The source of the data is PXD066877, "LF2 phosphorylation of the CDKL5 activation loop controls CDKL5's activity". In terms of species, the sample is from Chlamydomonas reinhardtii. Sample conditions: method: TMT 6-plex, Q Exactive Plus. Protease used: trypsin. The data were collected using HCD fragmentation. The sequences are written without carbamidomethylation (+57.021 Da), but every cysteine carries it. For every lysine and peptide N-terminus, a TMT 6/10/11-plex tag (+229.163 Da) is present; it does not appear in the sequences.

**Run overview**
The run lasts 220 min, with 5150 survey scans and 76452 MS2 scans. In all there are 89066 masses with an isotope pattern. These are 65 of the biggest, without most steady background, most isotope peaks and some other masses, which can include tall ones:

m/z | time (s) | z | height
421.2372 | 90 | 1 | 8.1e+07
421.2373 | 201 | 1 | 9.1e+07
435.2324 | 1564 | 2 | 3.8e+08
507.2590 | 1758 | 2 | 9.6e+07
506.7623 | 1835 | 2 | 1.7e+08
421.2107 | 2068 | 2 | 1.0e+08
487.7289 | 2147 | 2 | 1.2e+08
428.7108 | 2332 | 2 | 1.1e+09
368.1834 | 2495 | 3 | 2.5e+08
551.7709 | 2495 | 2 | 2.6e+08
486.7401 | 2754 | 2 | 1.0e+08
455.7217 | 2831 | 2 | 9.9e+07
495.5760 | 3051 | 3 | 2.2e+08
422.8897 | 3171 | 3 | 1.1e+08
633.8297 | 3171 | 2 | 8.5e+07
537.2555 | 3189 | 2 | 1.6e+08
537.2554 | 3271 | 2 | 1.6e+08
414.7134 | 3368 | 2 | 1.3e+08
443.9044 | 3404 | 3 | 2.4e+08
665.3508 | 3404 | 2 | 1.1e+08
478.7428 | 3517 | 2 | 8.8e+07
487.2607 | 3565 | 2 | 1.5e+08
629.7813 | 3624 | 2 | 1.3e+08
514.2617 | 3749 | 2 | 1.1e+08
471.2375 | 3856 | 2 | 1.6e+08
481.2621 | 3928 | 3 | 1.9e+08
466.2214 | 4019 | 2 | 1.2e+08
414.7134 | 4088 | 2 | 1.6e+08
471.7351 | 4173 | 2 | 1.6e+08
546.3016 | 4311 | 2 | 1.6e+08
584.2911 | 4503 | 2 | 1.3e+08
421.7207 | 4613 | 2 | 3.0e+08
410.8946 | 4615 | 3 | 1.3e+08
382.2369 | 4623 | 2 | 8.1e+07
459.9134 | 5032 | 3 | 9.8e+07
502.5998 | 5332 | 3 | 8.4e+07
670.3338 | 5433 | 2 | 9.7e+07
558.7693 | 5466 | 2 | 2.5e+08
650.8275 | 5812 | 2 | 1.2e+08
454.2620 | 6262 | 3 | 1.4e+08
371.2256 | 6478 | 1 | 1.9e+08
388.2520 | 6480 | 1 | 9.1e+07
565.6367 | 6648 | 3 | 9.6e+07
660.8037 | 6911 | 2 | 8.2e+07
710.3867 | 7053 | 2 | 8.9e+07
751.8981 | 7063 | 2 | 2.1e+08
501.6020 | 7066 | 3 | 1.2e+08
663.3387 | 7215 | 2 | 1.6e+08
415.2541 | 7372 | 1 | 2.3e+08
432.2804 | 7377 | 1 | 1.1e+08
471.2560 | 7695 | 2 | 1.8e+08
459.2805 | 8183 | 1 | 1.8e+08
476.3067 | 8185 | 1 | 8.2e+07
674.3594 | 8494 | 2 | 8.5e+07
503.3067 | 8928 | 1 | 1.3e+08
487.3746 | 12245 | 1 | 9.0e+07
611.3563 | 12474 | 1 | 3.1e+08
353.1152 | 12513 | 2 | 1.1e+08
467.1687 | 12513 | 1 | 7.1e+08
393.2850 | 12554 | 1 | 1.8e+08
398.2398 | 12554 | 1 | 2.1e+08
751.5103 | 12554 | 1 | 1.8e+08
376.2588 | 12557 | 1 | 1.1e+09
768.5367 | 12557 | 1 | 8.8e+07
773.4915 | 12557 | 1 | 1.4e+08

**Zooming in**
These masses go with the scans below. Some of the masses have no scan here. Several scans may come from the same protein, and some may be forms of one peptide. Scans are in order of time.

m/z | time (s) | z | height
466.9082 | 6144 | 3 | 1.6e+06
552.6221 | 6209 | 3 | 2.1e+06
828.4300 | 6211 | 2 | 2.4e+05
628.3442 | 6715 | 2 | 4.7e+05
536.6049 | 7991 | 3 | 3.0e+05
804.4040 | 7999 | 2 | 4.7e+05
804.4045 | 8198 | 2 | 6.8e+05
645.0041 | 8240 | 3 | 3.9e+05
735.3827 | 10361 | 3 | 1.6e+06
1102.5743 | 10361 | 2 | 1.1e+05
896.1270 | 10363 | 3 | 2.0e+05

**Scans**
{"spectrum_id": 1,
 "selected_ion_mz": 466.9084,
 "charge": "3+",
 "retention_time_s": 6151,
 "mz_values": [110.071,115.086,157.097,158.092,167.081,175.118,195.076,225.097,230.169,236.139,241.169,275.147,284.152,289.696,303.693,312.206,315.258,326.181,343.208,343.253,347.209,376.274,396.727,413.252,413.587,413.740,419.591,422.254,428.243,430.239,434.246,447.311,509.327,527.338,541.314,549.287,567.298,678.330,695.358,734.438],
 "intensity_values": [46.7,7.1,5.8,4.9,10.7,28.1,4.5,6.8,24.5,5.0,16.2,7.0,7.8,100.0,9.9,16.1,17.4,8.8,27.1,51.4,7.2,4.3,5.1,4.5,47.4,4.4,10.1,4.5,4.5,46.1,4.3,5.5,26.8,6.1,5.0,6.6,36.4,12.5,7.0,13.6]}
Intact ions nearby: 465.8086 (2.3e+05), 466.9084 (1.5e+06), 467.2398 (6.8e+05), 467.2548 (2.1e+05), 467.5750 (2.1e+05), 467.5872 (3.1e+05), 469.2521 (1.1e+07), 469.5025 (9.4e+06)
Leading candidate: LPS[+79.9663]PQHSPAR
How sure: 0.99
Alternative assignments: none close
Protein: AAA+ ATPase domain-containing protein (CHLRE_06g297850v5, A0A2K3DQQ4)
Peak annotations:
m/z 110.071: imm H
m/z 158.092: y_1-NH3
m/z 175.118: y_1
m/z 225.097: internal HS
m/z 230.169: intact tag
m/z 275.147: y_5-H2O++
m/z 284.152: y_5++
m/z 315.258: a_1
m/z 326.181: y_3-NH3
m/z 343.208: y_3
m/z 343.253: b_1
m/z 430.239: y_4
m/z 434.246: parent-H3PO4+++
m/z 509.327: b_3-H3PO4
m/z 549.287: y_5-H2O
m/z 567.298: y_5
m/z 678.330: y_6-NH3
m/z 695.358: y_6
m/z 734.438: b_5-H3PO4

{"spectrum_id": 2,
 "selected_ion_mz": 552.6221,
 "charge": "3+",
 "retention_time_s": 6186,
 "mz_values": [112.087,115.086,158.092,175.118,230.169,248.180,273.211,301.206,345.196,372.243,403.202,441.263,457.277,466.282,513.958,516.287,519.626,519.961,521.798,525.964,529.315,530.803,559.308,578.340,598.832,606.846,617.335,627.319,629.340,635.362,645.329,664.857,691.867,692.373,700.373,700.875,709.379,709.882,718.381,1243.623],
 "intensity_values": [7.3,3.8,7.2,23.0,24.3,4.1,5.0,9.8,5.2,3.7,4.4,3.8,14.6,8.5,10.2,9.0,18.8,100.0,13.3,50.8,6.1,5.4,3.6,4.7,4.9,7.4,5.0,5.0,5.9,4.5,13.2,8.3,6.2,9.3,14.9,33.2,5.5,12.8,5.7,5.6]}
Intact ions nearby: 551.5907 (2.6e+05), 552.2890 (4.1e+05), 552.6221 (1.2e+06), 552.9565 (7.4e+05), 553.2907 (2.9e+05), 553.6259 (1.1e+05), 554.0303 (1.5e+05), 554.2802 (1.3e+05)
Leading candidate: AAS[+79.9663]KDELGGNR
How sure: 0.99
Alternative assignments: none close
Protein: PAS domain-containing protein (CHLRE_05g233650v5, A0A2K3DRY5)
Peak annotations:
m/z 112.087: imm R-NH3
m/z 158.092: y_1-NH3
m/z 175.118: y_1
m/z 230.169: intact tag
m/z 273.211: a_1
m/z 301.206: b_1
m/z 372.243: b_2
m/z 403.202: y_4
m/z 441.263: b_3-H3PO4
m/z 457.277: b_5-H3PO4++
m/z 516.287: y_5
m/z 519.961: parent-H3PO4+++
m/z 521.798: b_6-H3PO4++
m/z 559.308: y_8++
m/z 578.340: b_7-H3PO4++
m/z 606.846: b_8-H3PO4++
m/z 629.340: y_10-H3PO4++
m/z 635.362: b_9-H3PO4++
m/z 645.329: y_6

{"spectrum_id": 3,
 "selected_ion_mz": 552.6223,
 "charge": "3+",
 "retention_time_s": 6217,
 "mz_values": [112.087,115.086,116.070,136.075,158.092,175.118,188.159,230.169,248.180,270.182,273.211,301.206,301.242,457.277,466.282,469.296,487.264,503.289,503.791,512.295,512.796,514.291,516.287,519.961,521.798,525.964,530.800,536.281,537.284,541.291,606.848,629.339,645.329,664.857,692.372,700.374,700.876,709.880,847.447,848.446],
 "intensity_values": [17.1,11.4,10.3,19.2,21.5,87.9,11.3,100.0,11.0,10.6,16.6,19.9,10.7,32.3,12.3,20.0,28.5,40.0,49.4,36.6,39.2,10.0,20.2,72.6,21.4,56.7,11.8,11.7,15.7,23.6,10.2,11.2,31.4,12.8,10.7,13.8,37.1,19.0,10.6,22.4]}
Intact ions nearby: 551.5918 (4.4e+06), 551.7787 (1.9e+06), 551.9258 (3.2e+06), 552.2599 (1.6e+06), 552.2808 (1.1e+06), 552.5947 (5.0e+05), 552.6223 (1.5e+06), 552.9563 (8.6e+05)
Same precursor as scan 2. The peaks in common include scan 2's b_1, y_1, y_5 and y_6.
Leading candidate: AAS[+79.9663]KDELGGNR
How sure: 0.99
Alternative assignments: none close
Protein: PAS domain-containing protein (CHLRE_05g233650v5, A0A2K3DRY5)
Peak annotations:
m/z 112.087: imm R-NH3
m/z 158.092: y_1-NH3
m/z 175.118: y_1
m/z 230.169: intact tag
m/z 273.211: a_1
m/z 301.206: b_1
m/z 457.277: b_5-H3PO4++
m/z 516.287: y_5
m/z 519.961: parent-H3PO4+++
m/z 521.798: b_6-H3PO4++
m/z 606.848: b_8-H3PO4++
m/z 629.339: y_10-H3PO4++
m/z 645.329: y_6
m/z 692.372: b_10-H3PO4++

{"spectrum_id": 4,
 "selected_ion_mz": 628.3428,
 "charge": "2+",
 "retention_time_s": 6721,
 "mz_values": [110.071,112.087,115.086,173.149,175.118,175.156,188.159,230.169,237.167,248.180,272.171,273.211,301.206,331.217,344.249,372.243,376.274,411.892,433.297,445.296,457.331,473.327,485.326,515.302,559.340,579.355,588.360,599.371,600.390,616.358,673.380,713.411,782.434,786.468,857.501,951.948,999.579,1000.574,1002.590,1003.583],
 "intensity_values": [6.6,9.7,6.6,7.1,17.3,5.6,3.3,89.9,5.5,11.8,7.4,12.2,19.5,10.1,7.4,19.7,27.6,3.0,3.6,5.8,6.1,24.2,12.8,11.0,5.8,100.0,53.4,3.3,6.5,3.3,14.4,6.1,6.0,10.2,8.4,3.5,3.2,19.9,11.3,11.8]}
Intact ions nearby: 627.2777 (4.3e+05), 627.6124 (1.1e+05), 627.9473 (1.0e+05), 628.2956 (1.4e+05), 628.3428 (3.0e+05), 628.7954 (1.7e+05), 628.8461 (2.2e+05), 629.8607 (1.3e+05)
Leading candidate: AALGGNS[+79.9663]K
How sure: 0.98
Alternative assignments: none close
Protein: PAS domain-containing protein (CHLRE_05g233650v5, A0A2K3DRY5)
Peak annotations:
m/z 230.169: intact tag
m/z 273.211: a_1
m/z 301.206: b_1
m/z 344.249: a_2
m/z 372.243: b_2
m/z 376.274: y_1
m/z 445.296: y_2-H3PO4
m/z 457.331: a_3
m/z 485.326: b_3
m/z 559.340: y_3-H3PO4
m/z 579.355: parent-H3PO4++
m/z 599.371: b_5
m/z 616.358: y_4-H3PO4
m/z 673.380: y_5-H3PO4
m/z 713.411: b_6
m/z 782.434: b_7-H3PO4
m/z 786.468: y_6-H3PO4
m/z 857.501: y_7-H3PO4

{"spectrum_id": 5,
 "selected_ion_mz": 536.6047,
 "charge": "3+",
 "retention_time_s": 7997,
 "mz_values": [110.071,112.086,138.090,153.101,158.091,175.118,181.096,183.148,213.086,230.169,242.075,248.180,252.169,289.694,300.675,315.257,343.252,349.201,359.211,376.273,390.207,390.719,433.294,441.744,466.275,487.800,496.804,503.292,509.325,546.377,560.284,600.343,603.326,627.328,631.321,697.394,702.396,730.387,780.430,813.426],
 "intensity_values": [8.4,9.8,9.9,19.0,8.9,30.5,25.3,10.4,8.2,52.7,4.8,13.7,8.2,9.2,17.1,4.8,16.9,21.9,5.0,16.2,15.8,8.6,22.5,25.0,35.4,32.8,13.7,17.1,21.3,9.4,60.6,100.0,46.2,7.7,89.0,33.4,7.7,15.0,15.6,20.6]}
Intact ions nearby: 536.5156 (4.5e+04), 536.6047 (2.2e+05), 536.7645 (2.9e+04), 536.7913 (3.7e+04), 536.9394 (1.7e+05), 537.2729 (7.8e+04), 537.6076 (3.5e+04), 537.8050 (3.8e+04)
Leading candidate: EGSGAVT[+79.9663]PPLGSAR
How sure: 0.99
Alternative assignments: none close
Protein: AAA+ ATPase domain-containing protein (CHLRE_06g297850v5, A0A2K3DQQ4)
Peak annotations:
m/z 112.086: imm R-NH3
m/z 158.091: y_1-NH3
m/z 175.118: y_1
m/z 230.169: intact tag
m/z 300.675: y_6++
m/z 349.201: y_7++
m/z 359.211: b_1
m/z 390.207: y_4
m/z 390.719: y_8-H3PO4++
m/z 503.292: y_5
m/z 560.284: b_4
m/z 600.343: y_6
m/z 603.326: a_5
m/z 631.321: b_5
m/z 697.394: y_7
m/z 702.396: a_6
m/z 730.387: b_6
m/z 780.430: y_8-H3PO4
m/z 813.426: b_7-H3PO4

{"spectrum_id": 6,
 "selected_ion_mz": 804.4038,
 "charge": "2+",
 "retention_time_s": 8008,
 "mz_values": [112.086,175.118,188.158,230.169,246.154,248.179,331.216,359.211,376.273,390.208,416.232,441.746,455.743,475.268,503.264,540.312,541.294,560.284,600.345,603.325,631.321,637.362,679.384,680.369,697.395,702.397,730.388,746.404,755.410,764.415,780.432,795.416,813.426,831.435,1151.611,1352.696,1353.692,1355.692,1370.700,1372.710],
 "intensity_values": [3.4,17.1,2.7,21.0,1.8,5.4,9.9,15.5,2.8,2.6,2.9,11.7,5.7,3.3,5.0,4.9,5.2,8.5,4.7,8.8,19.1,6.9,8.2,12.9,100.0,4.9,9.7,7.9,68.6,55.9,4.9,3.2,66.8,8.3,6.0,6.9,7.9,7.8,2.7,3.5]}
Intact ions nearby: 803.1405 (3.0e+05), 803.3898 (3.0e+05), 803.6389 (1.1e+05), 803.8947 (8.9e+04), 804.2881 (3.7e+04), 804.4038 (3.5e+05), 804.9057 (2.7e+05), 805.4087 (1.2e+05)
The same neutral mass as scan 5, in a different charge state and at about the same time. The peaks in common include scan 5's b_1, b_4, b_5, b_6, y_1, y_4, y_6 and y_7.
Leading candidate: EGSGAVT[+79.9663]PPLGSAR
How sure: 0.99
Alternative assignments: none close
Protein: AAA+ ATPase domain-containing protein (CHLRE_06g297850v5, A0A2K3DQQ4)
Peak annotations:
m/z 112.086: imm R-NH3
m/z 175.118: y_1
m/z 230.169: intact tag
m/z 246.154: y_2
m/z 331.216: a_1
m/z 359.211: b_1
m/z 390.208: y_4
m/z 416.232: b_2
m/z 475.268: a_3
m/z 503.264: b_3
m/z 560.284: b_4
m/z 600.345: y_6
m/z 603.325: a_5
m/z 631.321: b_5
m/z 679.384: y_7-H2O
m/z 680.369: y_7-NH3
m/z 697.395: y_7
m/z 702.397: a_6
m/z 730.388: b_6
m/z 755.410: parent-H3PO4++
m/z 780.432: y_8-H3PO4
m/z 813.426: b_7-H3PO4
m/z 1151.611: y_13-H3PO4

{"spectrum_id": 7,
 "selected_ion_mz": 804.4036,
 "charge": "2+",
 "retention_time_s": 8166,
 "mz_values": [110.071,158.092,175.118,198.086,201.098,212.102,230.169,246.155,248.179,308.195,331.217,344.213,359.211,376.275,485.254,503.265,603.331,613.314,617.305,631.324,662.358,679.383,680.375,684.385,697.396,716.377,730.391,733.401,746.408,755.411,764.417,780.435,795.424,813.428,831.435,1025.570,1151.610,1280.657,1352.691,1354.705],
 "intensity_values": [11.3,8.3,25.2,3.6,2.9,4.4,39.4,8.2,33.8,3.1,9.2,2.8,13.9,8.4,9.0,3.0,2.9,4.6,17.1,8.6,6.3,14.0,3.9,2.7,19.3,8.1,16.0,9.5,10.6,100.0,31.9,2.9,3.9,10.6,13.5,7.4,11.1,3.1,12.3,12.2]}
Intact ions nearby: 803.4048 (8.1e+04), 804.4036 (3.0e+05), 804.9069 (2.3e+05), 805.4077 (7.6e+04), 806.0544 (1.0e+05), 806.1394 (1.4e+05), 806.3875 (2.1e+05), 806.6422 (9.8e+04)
The same neutral mass as scan 5, in a different charge state, but 3 min later. Recurring here: that scan's b_1, b_5, b_6, y_1 and y_7.
Leading candidate: EGSGAVT[+79.9663]PPLGSAR
How sure: 0.95
Alternative assignments: none close
Protein: AAA+ ATPase domain-containing protein (CHLRE_06g297850v5, A0A2K3DQQ4)
Peak annotations:
m/z 158.092: y_1-NH3
m/z 175.118: y_1
m/z 230.169: intact tag
m/z 246.155: y_2
m/z 308.195: internal PPL
m/z 331.217: a_1
m/z 359.211: b_1
m/z 485.254: b_3-H2O
m/z 503.265: b_3
m/z 603.331: a_5
m/z 613.314: b_5-H2O
m/z 631.324: b_5
m/z 679.383: y_7-H2O
m/z 680.375: y_7-NH3
m/z 697.396: y_7
m/z 730.391: b_6
m/z 755.411: parent-H3PO4++
m/z 780.435: y_8-H3PO4
m/z 813.428: b_7-H3PO4
m/z 1151.610: y_13-H3PO4

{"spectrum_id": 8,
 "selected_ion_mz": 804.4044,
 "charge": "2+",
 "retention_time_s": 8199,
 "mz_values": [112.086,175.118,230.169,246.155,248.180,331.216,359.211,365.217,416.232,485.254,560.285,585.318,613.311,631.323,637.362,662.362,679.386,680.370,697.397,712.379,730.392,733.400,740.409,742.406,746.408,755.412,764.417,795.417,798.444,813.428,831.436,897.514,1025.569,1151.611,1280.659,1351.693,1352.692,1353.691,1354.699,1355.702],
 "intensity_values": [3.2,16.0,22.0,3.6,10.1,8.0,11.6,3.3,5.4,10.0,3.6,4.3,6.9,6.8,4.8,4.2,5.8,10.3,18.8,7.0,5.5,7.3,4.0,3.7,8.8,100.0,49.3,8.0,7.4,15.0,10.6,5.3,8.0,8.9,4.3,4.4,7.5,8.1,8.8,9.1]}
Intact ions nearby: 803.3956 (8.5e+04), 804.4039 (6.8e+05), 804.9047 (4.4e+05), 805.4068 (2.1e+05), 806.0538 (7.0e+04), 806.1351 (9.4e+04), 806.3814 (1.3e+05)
Same precursor as scan 6, but 3 min later. A modification may sit on another residue here, which would move the fragments between the two sites. The peaks in common include that scan's b_1, b_2, y_1, y_2 and y_7.
Leading candidate: EGS[+79.9663]GAVTPPLGSAR
How sure: 0.90
Alternative assignments: EGSGAVT[+79.9663]PPLGSAR - 0.10
The site of the modification is ambiguous.
Protein: AAA+ ATPase domain-containing protein (CHLRE_06g297850v5, A0A2K3DQQ4)
Peak annotations, assuming the first:
m/z 112.086: imm R-NH3
m/z 175.118: y_1
m/z 230.169: intact tag
m/z 246.155: y_2
m/z 331.216: a_1
m/z 359.211: b_1
m/z 365.217: internal PPLG
m/z 416.232: b_2
m/z 485.254: b_3-H3PO4
m/z 613.311: b_5-H3PO4
m/z 679.386: y_7-H2O
m/z 680.370: y_7-NH3
m/z 697.397: y_7
m/z 712.379: b_6-H3PO4
m/z 755.412: parent-H3PO4++
m/z 798.444: y_8
m/z 813.428: b_7-H3PO4
m/z 897.514: y_9
m/z 1025.569: y_11
m/z 1151.611: y_13-H3PO4

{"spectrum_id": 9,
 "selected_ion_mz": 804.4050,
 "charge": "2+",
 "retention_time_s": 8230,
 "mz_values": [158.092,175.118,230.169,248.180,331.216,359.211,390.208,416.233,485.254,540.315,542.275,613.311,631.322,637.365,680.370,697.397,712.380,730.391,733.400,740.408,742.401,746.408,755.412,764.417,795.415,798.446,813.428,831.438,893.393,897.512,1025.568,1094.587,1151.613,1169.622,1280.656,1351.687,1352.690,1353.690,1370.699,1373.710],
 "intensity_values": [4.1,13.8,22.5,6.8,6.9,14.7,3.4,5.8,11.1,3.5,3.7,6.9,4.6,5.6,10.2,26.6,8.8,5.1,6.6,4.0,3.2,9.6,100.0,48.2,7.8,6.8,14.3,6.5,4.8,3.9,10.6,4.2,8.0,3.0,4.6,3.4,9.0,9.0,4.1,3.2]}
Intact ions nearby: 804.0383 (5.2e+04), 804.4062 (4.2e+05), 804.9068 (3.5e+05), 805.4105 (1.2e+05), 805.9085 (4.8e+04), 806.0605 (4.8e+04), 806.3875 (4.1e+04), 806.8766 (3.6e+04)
Same precursor as scan 8. Shared peaks include scan 8's b_1, b_2, y_1, y_7, y_8, y_9 and y_11.
Leading candidate: EGS[+79.9663]GAVTPPLGSAR
How sure: 0.99
Alternative assignments: none close
Protein: AAA+ ATPase domain-containing protein (CHLRE_06g297850v5, A0A2K3DQQ4)
Peak annotations:
m/z 158.092: y_1-NH3
m/z 175.118: y_1
m/z 230.169: intact tag
m/z 331.216: a_1
m/z 359.211: b_1
m/z 390.208: y_4
m/z 416.233: b_2
m/z 485.254: b_3-H3PO4
m/z 542.275: b_4-H3PO4
m/z 613.311: b_5-H3PO4
m/z 680.370: y_7-NH3
m/z 697.397: y_7
m/z 712.380: b_6-H3PO4
m/z 755.412: parent-H3PO4++
m/z 798.446: y_8
m/z 813.428: b_7-H3PO4
m/z 893.393: b_7-H2O
m/z 897.512: y_9
m/z 1025.568: y_11
m/z 1094.587: y_12-H3PO4
m/z 1151.613: y_13-H3PO4

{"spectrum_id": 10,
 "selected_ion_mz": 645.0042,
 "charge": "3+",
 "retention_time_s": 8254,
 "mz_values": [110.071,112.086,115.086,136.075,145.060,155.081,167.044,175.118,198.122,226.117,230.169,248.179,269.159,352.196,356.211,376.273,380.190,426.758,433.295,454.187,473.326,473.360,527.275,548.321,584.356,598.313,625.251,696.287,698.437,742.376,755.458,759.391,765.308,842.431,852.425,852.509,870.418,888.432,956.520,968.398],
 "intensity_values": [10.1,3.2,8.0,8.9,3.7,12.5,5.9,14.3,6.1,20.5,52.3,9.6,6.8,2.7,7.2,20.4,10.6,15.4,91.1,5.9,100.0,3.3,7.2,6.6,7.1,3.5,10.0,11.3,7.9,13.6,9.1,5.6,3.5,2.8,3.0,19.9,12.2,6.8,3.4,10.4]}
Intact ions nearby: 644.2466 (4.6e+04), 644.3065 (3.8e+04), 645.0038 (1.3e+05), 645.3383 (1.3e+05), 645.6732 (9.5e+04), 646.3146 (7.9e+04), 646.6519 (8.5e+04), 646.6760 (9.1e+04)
Leading candidate: GS[+79.9663]GGGASGQLPGPQPK
How sure: 0.99
Alternative assignments: none close
Protein: AAA+ ATPase domain-containing protein (CHLRE_06g297850v5, A0A2K3DQQ4)
Peak annotations:
m/z 145.060: internal SG
m/z 155.081: internal PG
m/z 198.122: internal PQ-CO
m/z 226.117: internal PQ
m/z 230.169: intact tag
m/z 356.211: b_2-H3PO4
m/z 376.273: y_1
m/z 380.190: internal PGPQ
m/z 426.758: y_6++
m/z 454.187: b_2
m/z 473.326: y_2
m/z 527.275: b_5-H3PO4
m/z 584.356: y_3-NH3
m/z 598.313: b_6-H3PO4
m/z 625.251: b_5
m/z 696.287: b_6
m/z 698.437: y_4
m/z 755.458: y_5
m/z 765.308: b_7-H2O
m/z 852.509: y_6
m/z 870.418: b_9-H3PO4
m/z 968.398: b_9

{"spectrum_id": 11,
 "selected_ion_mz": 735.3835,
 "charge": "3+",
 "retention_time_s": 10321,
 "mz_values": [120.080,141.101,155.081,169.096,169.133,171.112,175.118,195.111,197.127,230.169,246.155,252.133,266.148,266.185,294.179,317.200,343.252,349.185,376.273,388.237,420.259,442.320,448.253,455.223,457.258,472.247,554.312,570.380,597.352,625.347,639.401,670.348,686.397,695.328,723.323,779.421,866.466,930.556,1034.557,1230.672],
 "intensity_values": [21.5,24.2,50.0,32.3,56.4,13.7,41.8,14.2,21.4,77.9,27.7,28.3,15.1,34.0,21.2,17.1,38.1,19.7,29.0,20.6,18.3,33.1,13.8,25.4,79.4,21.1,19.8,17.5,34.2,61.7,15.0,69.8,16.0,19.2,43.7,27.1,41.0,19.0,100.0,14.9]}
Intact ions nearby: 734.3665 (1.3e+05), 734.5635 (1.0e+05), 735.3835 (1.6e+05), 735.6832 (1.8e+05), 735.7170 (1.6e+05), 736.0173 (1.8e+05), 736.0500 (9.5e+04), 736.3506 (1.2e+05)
Leading candidate: SAS[+79.9663]PAPGPPVPAPVPTPEAR
How sure: 0.99
Alternative assignments: none close
Protein: AAA+ ATPase domain-containing protein (CHLRE_06g297850v5, A0A2K3DQQ4)
Peak annotations:
m/z 141.101: internal PA-CO
m/z 155.081: internal PG
m/z 169.096: internal PA
m/z 169.133: internal PV-CO
m/z 175.118: y_1
m/z 195.111: internal PP
m/z 197.127: internal PV
m/z 230.169: intact tag
m/z 246.155: y_2
m/z 252.133: internal PGP
m/z 266.148: internal PAP
m/z 294.179: internal PPV
m/z 317.200: b_1
m/z 349.185: internal PGPP
m/z 388.237: b_2
m/z 448.253: internal PGPPV
m/z 455.223: y_4-NH3
m/z 457.258: b_3-H3PO4
m/z 472.247: y_4
m/z 554.312: b_4-H3PO4
m/z 625.347: b_5-H3PO4
m/z 670.348: y_6
m/z 695.328: a_5
m/z 723.323: b_5
m/z 779.421: b_7-H3PO4
m/z 866.466: y_8
m/z 1034.557: y_10
m/z 1230.672: y_12

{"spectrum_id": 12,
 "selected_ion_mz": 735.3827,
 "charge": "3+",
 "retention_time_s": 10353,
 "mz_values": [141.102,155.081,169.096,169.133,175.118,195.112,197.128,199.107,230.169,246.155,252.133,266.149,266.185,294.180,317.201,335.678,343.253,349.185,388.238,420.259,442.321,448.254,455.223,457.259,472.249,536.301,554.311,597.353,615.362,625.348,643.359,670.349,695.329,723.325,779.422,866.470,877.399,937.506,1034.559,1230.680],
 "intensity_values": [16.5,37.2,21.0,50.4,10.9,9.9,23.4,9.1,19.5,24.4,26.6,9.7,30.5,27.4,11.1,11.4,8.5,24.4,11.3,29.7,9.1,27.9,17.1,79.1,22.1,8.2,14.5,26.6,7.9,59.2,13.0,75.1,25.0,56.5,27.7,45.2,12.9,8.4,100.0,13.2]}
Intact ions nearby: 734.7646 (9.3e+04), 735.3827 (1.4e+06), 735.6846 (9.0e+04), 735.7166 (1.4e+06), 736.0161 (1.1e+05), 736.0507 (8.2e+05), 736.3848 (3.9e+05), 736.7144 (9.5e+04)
The same precursor as scan 11. The peaks in common include scan 11's b_5, y_1, y_2, y_4, y_6, y_8, y_10 and y_12.
Leading candidate: SAS[+79.9663]PAPGPPVPAPVPTPEAR
How sure: 0.99
Alternative assignments: none close
Protein: AAA+ ATPase domain-containing protein (CHLRE_06g297850v5, A0A2K3DQQ4)
Peak annotations:
m/z 141.102: internal PA-CO
m/z 155.081: internal PG
m/z 169.096: internal PA
m/z 169.133: internal PV-CO
m/z 175.118: y_1
m/z 195.112: internal PP
m/z 197.128: internal PV
m/z 199.107: internal PT
m/z 230.169: intact tag
m/z 246.155: y_2
m/z 252.133: internal PGP
m/z 266.149: internal PAP
m/z 294.180: internal PPV
m/z 317.201: b_1
m/z 335.678: y_6++
m/z 349.185: internal PGPP
m/z 388.238: b_2
m/z 448.254: internal PGPPV
m/z 455.223: y_4-NH3
m/z 457.259: b_3-H3PO4
m/z 472.249: y_4
m/z 554.311: b_4-H3PO4
m/z 625.348: b_5-H3PO4
m/z 670.349: y_6
m/z 695.329: a_5
m/z 723.325: b_5
m/z 779.422: b_7-H3PO4
m/z 866.470: y_8
m/z 877.399: b_7
m/z 937.506: y_9
m/z 1034.559: y_10
m/z 1230.680: y_12

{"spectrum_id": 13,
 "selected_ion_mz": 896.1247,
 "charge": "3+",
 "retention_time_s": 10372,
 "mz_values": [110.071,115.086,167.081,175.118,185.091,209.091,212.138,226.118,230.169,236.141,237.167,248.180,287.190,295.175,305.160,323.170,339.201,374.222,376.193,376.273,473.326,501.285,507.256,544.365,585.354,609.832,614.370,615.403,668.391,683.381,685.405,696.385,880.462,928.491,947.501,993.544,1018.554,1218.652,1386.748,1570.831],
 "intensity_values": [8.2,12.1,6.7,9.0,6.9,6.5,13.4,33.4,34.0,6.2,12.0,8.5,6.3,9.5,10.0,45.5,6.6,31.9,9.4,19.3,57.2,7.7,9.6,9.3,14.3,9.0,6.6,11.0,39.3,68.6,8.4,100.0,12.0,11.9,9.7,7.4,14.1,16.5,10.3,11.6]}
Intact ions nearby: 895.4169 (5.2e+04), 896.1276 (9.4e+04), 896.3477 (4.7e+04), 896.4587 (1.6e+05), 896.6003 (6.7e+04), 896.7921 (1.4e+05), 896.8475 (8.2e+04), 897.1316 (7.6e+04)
Leading candidate: GSPPQPPQPSPAPQLQS[+79.9663]PPIGSGR
How sure: 0.90
Alternative assignments: none close
Protein: PAS domain-containing protein (CHLRE_05g233650v5, A0A2K3DRY5)
Peak annotations:
m/z 167.081: internal SP-H2O
m/z 175.118: y_1
m/z 185.091: internal SP
m/z 226.118: internal PQ
m/z 230.169: intact tag
m/z 287.190: b_1
m/z 323.170: internal PPQ
m/z 339.201: internal PQL
m/z 374.222: b_2
m/z 376.193: y_4
m/z 507.256: internal PPQPS
m/z 609.832: y_12-H3PO4++
m/z 668.391: a_5
m/z 683.381: y_7
m/z 696.385: b_5
m/z 880.462: y_9-H3PO4
m/z 993.544: y_10-H3PO4
m/z 1018.554: b_8
m/z 1218.652: y_12-H3PO4
m/z 1386.748: y_14-H3PO4
m/z 1570.831: y_16-H3PO4

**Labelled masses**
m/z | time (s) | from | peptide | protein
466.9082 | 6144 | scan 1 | LPS[+79.9663]PQHSPAR | AAA+ ATPase domain-containing protein (A0A2K3DQQ4)
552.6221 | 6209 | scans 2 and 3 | AAS[+79.9663]KDELGGNR | PAS domain-containing protein (A0A2K3DRY5)
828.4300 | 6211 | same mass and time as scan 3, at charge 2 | AAS[+79.9663]KDELGGNR | PAS domain-containing protein (A0A2K3DRY5)
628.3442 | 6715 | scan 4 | AALGGNS[+79.9663]K | PAS domain-containing protein (A0A2K3DRY5)
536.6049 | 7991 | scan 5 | EGSGAVT[+79.9663]PPLGSAR | AAA+ ATPase domain-containing protein (A0A2K3DQQ4)
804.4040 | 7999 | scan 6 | EGSGAVT[+79.9663]PPLGSAR | AAA+ ATPase domain-containing protein (A0A2K3DQQ4)
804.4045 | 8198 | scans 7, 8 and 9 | EGS[+79.9663]GAVTPPLGSAR | AAA+ ATPase domain-containing protein (A0A2K3DQQ4)
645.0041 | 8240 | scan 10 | GS[+79.9663]GGGASGQLPGPQPK | AAA+ ATPase domain-containing protein (A0A2K3DQQ4)
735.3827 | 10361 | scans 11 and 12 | SAS[+79.9663]PAPGPPVPAPVPTPEAR | AAA+ ATPase domain-containing protein (A0A2K3DQQ4)
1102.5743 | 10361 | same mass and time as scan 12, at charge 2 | SAS[+79.9663]PAPGPPVPAPVPTPEAR | AAA+ ATPase domain-containing protein (A0A2K3DQQ4)
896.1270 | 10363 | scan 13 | GSPPQPPQPSPAPQLQS[+79.9663]PPIGSGR | PAS domain-containing protein (A0A2K3DRY5)

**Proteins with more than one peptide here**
- Scans 1, 5, 6, 7, 8, 9, 10, 11 and 12: 4 peptides of AAA+ ATPase domain-containing protein (CHLRE_06g297850v5, A0A2K3DQQ4). These scans cover residues 1123-1138, 2074-2083, 2610-2629 and 5082-5095 of its 6150 residues.
- Scans 2, 3, 4 and 13: 3 peptides of PAS domain-containing protein (CHLRE_05g233650v5, A0A2K3DRY5). These scans cover residues 1082-1092, 1322-1345 and 1491-1498 of its 2315 residues.